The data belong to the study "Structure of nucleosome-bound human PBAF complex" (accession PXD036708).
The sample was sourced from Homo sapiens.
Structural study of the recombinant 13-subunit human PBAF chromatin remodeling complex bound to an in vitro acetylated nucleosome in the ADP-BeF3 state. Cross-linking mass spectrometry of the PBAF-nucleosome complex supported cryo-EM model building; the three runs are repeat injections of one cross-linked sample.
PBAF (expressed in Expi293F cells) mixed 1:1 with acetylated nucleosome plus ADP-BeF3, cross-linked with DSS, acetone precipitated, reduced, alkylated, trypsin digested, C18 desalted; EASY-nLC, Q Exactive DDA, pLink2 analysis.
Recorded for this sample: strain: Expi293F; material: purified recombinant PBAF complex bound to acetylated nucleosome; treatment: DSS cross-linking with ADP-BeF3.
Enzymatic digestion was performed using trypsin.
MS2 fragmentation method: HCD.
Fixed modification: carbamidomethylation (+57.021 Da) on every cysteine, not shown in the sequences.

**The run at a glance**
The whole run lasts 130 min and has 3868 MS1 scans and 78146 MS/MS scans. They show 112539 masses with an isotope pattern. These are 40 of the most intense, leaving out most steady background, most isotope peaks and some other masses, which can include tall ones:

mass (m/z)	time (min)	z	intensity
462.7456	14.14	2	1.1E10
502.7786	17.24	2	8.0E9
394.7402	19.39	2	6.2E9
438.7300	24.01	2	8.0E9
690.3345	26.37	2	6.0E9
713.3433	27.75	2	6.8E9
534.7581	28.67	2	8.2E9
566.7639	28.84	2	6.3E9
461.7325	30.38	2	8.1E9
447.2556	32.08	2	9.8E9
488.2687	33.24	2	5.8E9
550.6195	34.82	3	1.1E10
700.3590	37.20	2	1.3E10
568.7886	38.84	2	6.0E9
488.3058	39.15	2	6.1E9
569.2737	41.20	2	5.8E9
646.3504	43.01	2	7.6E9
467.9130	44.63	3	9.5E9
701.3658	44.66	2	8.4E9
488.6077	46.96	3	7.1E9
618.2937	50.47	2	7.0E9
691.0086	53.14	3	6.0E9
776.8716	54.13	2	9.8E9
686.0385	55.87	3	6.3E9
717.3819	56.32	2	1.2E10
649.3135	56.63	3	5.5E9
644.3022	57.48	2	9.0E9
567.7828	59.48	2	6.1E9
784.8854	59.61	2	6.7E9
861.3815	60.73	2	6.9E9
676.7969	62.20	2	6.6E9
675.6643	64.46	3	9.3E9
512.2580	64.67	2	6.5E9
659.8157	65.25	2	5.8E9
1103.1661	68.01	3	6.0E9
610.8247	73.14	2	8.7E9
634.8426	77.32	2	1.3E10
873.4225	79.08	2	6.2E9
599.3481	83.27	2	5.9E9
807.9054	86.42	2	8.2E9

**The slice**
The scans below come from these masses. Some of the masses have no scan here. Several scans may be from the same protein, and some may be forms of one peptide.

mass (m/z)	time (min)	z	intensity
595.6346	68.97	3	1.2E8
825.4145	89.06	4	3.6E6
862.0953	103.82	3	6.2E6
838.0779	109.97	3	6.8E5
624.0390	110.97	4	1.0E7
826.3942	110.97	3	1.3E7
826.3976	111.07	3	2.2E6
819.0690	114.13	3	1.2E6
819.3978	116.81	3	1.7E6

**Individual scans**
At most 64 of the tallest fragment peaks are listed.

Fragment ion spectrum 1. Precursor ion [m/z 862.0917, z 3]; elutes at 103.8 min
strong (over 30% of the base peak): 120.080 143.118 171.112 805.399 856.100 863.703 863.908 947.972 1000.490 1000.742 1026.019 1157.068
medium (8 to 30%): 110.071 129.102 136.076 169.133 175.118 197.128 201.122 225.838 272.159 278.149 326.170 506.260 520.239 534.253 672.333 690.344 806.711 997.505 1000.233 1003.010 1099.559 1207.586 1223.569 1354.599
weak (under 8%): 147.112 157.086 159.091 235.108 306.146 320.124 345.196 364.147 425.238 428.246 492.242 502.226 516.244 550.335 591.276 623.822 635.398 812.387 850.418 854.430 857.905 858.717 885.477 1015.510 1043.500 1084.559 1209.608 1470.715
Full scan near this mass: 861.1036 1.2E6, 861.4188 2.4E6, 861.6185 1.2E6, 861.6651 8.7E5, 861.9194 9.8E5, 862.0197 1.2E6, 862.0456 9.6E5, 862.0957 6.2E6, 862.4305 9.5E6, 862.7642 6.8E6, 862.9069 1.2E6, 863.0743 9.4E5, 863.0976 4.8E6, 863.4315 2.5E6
Likeliest peptide: AVTN[+0.9840]FGVPVEVFDSEEAEIFQKK
Probability correct: 90%
Protein: Bromodomain-containing protein 7 (BRD7, Q9NPI1)
Marked peaks:
* 120.080 = Imm-F
* 129.102 = y1-H2O
* 143.118 = a2
* 147.112 = y1
* 169.133 = VP-CO internal
* 171.112 = b2
* 197.128 = VP internal
* 201.122 = VT internal
* 272.159 = b3
* 320.124 = N[+0.9840]FG internal
* 326.170 = PVE internal
* 364.147 = TN[+0.9840]F internal
* 425.238 = VPVE internal
* 506.260 = a5
* 516.244 = b5-H2O
* 534.253 = b5
* 550.335 = y4
* 591.276 = b6
* 672.333 = b7-H2O
* 690.344 = b7
* 805.399 = y21+++
* 856.100 = p-H2O+++
* 947.972 = y16++
* 997.505 = y17++
* 1015.510 = b10
* 1026.019 = y18++
* 1099.559 = y19++
* 1157.068 = y20++
* 1207.586 = y21++
* 1470.715 = y12

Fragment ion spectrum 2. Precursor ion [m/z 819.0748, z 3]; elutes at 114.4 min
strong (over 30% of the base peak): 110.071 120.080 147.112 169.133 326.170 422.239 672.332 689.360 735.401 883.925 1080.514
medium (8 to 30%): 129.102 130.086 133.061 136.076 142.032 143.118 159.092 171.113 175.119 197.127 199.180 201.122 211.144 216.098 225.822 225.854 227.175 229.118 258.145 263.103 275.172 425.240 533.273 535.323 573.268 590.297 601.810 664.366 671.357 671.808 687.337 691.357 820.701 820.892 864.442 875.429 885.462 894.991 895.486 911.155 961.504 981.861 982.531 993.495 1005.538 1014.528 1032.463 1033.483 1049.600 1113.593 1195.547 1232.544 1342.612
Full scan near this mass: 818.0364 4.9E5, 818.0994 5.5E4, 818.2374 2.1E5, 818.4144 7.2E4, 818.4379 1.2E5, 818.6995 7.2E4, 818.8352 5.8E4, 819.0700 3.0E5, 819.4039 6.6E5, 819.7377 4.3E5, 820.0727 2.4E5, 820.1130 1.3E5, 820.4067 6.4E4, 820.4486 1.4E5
Likeliest peptide: AVTNFGVPVEVFDSEEAEIFQK
Probability correct: 90%
Protein: Bromodomain-containing protein 7 (BRD7, Q9NPI1)
Marked peaks:
* 120.080 = Imm-F
* 129.102 = y1-H2O
* 130.086 = y1-NH3
* 143.118 = a2
* 147.112 = y1
* 169.133 = VP-CO internal
* 171.113 = b2
* 197.127 = VP internal
* 201.122 = VT internal
* 216.098 = TN internal
* 229.118 = VE internal
* 258.145 = y2-NH3
* 263.103 = FD internal
* 275.172 = y2
* 326.170 = PVE internal
* 422.239 = y3
* 425.240 = VPVE internal
* 533.273 = b5
* 535.323 = y4
* 573.268 = b6-NH3
* 590.297 = b6
* 664.366 = y5
* 671.357 = b7-H2O
* 671.808 = y11++
* 672.332 = b7-NH3
* 687.337 = PVEVFD internal
* 689.360 = b7
* 735.401 = y6
* 864.442 = y7
* 883.925 = y15++
* 993.495 = y8
* 1014.528 = b10
* 1080.514 = y9
* 1113.593 = b11
* 1195.547 = y10
* 1342.612 = y11

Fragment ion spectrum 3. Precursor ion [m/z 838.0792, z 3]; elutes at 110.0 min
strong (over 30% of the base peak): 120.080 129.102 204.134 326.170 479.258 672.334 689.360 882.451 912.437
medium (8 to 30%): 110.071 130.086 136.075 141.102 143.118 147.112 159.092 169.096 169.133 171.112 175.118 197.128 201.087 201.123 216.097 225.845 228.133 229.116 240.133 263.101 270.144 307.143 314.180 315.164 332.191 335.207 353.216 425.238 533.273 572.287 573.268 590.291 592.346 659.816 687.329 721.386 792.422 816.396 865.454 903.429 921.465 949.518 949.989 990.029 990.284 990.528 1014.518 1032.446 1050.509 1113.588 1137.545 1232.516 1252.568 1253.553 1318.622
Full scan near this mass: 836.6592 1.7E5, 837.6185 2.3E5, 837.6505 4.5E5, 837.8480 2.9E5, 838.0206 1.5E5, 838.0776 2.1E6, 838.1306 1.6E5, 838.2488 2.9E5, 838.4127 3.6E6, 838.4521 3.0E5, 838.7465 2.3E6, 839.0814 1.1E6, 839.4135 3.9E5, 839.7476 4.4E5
Likeliest peptide: no reliable match

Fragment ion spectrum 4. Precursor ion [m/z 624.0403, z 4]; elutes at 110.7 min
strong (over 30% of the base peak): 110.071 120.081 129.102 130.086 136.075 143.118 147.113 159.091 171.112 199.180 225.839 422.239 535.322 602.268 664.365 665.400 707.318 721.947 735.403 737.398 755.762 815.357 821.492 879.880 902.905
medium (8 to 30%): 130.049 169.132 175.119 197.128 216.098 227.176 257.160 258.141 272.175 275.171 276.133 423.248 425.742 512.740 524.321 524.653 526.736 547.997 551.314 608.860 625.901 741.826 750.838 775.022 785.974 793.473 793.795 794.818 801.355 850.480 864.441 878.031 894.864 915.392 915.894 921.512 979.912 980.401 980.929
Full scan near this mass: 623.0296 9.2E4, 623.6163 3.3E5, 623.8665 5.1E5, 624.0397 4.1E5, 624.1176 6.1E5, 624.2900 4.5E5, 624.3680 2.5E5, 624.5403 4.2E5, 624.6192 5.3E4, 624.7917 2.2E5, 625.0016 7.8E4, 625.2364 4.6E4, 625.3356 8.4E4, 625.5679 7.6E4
Likeliest peptide: AVTNFGVPVEVFDSEEAEIFQK plus a calcium ion in place of two protons (+37.947 Da), site not determined
Probability correct: 40%
Protein: Bromodomain-containing protein 7 (BRD7, Q9NPI1), if the peptide is right
Marked peaks:
* 120.081 = Imm-F
* 129.102 = y1-H2O
* 130.086 = y1-NH3
* 143.118 = a2
* 147.113 = y1
* 171.112 = b2
* 257.160 = y2-H2O
* 258.141 = y2-NH3
* 275.171 = y2
* 422.239 = y3
* 535.322 = y4
* 664.365 = y5
* 735.403 = y6
* 864.441 = y7
* 902.905 = y15++

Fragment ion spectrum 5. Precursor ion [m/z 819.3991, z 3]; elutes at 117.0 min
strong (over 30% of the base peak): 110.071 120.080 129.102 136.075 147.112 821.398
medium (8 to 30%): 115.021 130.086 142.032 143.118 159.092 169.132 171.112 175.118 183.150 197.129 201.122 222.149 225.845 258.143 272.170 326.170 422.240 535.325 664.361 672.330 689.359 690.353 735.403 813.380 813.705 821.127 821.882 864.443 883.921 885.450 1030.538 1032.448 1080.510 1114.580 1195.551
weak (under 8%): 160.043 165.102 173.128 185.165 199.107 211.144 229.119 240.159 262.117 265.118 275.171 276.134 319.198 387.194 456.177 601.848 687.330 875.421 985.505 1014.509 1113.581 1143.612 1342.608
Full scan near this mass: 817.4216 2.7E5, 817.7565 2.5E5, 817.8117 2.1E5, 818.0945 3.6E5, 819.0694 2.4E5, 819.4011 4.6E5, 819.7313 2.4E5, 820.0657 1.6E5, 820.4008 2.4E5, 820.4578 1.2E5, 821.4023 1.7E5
Relative to scan 2, this peptide measures about 0.97 Da heavier. The peaks in common include scan 2's y4, y5, y6, y7, y9, y10, y11 and y15++. Moved by the same mass: scan 2's b11 to 1114.580.
Likeliest peptide: AVTN[+0.9840]FGVPVEVFDSEEAEIFQK
Probability correct: 60%
Not ruled out: AVTNFGVPVEVFDSEEAEIFQK via the M+1 peak [35%]
Either deamidation, or the instrument picked a heavier isotope.
Protein: Bromodomain-containing protein 7 (BRD7, Q9NPI1)
Marked peaks under the best match:
* 120.080 = Imm-F
* 129.102 = y1-H2O
* 130.086 = y1-NH3
* 143.118 = a2
* 147.112 = y1
* 169.132 = VP-CO internal
* 171.112 = b2
* 173.128 = VT-CO internal
* 197.129 = VP internal
* 201.122 = VT internal
* 229.119 = VE internal
* 258.143 = y2-NH3
* 275.171 = y2
* 276.134 = FQ internal
* 326.170 = PVE internal
* 387.194 = b4
* 422.240 = y3
* 535.325 = y4
* 664.361 = y5
* 672.330 = b7-H2O
* 687.330 = PVEVFD internal
* 690.353 = b7
* 735.403 = y6
* 864.443 = y7
* 875.421 = y15-NH3++
* 883.921 = y15++
* 1080.510 = y9
* 1114.580 = b11
* 1195.551 = y10
* 1342.608 = y11

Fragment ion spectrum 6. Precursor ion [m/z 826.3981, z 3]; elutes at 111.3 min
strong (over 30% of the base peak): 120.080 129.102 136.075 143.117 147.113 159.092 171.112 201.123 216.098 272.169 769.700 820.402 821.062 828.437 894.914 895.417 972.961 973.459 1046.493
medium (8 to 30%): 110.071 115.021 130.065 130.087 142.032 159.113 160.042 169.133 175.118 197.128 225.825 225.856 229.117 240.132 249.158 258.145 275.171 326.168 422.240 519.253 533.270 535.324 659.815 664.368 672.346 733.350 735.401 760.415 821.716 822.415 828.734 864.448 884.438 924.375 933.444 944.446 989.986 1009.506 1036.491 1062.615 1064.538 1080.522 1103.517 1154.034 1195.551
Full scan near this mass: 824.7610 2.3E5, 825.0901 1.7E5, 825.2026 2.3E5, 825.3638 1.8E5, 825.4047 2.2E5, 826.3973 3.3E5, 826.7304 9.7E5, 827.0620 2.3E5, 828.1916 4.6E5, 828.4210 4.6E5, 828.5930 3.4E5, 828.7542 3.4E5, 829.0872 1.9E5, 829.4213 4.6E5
Relative to scan 2, this peptide measures about 21.97 Da heavier. The peaks in common include that scan's y2, y3, y4, y5, y6, y7, y9 and y10. Shifted by that mass, divided by the ion's charge: scan 2's b10 to 1036.491, y15++ to 894.914.
Likeliest peptide: AVTNFGVPVEVFDSEEAEIFQK with a sodium ion in place of a proton (+21.982 Da); the site is not settled
Probability correct: 90%
Protein: Bromodomain-containing protein 7 (BRD7, Q9NPI1)
Marked peaks:
* 120.080 = Imm-F
* 129.102 = y1-H2O
* 130.087 = y1-NH3
* 143.117 = a2
* 147.113 = y1
* 169.133 = VP-CO internal
* 171.112 = b2
* 197.128 = VP internal
* 201.123 = VT internal
* 216.098 = TN internal
* 258.145 = y2-NH3
* 275.171 = y2
* 422.240 = y3
* 533.270 = b5
* 535.324 = y4
* 664.368 = y5
* 672.346 = b7-NH3
* 735.401 = y6
* 769.700 = y20+++
* 820.402 = p-H2O+++
* 864.448 = y7
* 894.914 = y15++
* 895.417 = y15++ iso1
* 944.446 = y16++
* 972.961 = y17++
* 973.459 = y17++ iso1
* 1036.491 = b10
* 1046.493 = y18++
* 1080.522 = y9
* 1103.517 = y19++
* 1154.034 = y20++
* 1195.551 = y10

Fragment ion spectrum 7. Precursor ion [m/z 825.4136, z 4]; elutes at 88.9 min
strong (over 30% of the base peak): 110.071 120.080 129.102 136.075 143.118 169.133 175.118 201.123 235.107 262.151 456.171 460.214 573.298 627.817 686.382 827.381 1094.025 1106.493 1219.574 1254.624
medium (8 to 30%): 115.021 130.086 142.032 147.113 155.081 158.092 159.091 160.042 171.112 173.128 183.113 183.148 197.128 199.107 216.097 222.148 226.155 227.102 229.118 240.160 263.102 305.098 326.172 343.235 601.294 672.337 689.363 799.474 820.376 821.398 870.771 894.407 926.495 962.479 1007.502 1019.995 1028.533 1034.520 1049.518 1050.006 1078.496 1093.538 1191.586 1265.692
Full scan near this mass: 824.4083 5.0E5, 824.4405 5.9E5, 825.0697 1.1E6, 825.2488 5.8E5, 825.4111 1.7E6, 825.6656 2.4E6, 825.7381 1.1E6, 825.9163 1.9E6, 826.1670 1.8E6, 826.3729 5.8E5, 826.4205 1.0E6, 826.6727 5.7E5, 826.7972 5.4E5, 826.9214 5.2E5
Relative to scan 2, this peptide measures about 843.42 Da heavier. The peaks in common include that scan's b2 and b7. Shifted by that mass, divided by the ion's charge: scan 2's y11++ to 1093.538 (y18++ here).
Likeliest peptide: AVTNFGVPVEVFDSEEAEIFQKKLDETTR
Probability correct: 90%
Protein: Bromodomain-containing protein 7 (BRD7, Q9NPI1)
Marked peaks:
* 120.080 = Imm-F
* 143.118 = a2
* 158.092 = y1-NH3
* 171.112 = b2
* 175.118 = y1
* 326.172 = PVE internal
* 672.337 = b7-NH3
* 689.363 = b7
* 870.771 = y22+++
* 962.479 = y16++
* 1019.995 = y17++
* 1093.538 = y18++
* 1265.692 = y10

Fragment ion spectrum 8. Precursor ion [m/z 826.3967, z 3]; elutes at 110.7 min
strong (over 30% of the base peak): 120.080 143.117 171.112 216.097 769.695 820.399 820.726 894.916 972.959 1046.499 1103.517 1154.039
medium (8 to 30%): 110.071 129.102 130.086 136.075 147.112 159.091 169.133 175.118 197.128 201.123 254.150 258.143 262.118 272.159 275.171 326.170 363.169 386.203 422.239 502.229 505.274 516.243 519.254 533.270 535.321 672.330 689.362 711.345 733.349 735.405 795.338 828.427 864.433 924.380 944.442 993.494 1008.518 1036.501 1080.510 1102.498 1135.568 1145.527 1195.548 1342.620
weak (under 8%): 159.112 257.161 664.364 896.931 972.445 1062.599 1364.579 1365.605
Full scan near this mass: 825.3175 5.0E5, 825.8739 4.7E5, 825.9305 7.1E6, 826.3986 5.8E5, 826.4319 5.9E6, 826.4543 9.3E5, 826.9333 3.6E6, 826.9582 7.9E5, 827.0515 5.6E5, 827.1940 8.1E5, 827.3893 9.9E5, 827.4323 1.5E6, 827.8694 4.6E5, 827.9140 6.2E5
The same precursor as scan 6. Recurring here: that scan's y10, y15++, y16++, y17++, y18++, y19++, y20++ and y20+++.
Likeliest peptide: AVTNFGVPVEVFDSEEAEIFQK and a sodium ion in place of a proton (+21.982 Da), position not fixed by the fragments
Probability correct: 90%
Protein: Bromodomain-containing protein 7 (BRD7, Q9NPI1)
Marked peaks:
* 120.080 = Imm-F
* 129.102 = y1-H2O
* 130.086 = y1-NH3
* 143.117 = a2
* 147.112 = y1
* 169.133 = VP-CO internal
* 171.112 = b2
* 197.128 = VP internal
* 201.123 = VT internal
* 216.097 = TN internal
* 254.150 = b3-H2O
* 257.161 = y2-H2O
* 258.143 = y2-NH3
* 262.118 = NF internal
* 272.159 = b3
* 275.171 = y2
* 386.203 = b4
* 422.239 = y3
* 505.274 = a5
* 516.243 = b5-NH3
* 533.270 = b5
* 535.321 = y4
* 664.364 = y5
* 672.330 = b7-NH3
* 689.362 = b7
* 735.405 = y6
* 769.695 = y20+++
* 820.399 = p-H2O+++
* 820.726 = p-NH3+++
* 864.433 = y7
* 894.916 = y15++
* 944.442 = y16++
* 972.959 = y17++
* 993.494 = y8
* 1036.501 = b10
* 1046.499 = y18++
* 1080.510 = y9
* 1103.517 = y19++
* 1135.568 = b11
* 1145.527 = y20-NH3++
* 1154.039 = y20++
* 1195.548 = y10
* 1342.620 = y11

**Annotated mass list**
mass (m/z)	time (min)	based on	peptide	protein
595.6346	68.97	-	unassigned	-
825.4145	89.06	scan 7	AVTNFGVPVEVFDSEEAEIFQKKLDETTR	BRD7
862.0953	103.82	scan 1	AVTN[+0.9840]FGVPVEVFDSEEAEIFQKK	BRD7
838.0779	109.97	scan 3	unassigned	-
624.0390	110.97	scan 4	AVTNFGVPVEVFDSEEAEIFQK with a calcium ion in place of two protons (+37.947 Da) (unlocalised) (only a guess)	BRD7, if the peptide is right
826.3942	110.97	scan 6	AVTNFGVPVEVFDSEEAEIFQK and a sodium ion in place of a proton (+21.982 Da), position not fixed by the fragments	BRD7
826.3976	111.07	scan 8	AVTNFGVPVEVFDSEEAEIFQK and a sodium ion in place of a proton (+21.982 Da), position not fixed by the fragments	BRD7
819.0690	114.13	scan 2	AVTNFGVPVEVFDSEEAEIFQK	BRD7
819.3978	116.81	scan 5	AVTN[+0.9840]FGVPVEVFDSEEAEIFQK (uncertain)	BRD7

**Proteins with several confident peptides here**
- Scans 1, 2, 5, 6, 7 and 8: 3 peptides of Bromodomain-containing protein 7 (BRD7, Q9NPI1). These scans cover residues 523-551 of its 651 residues. Scan 4 may belong here too.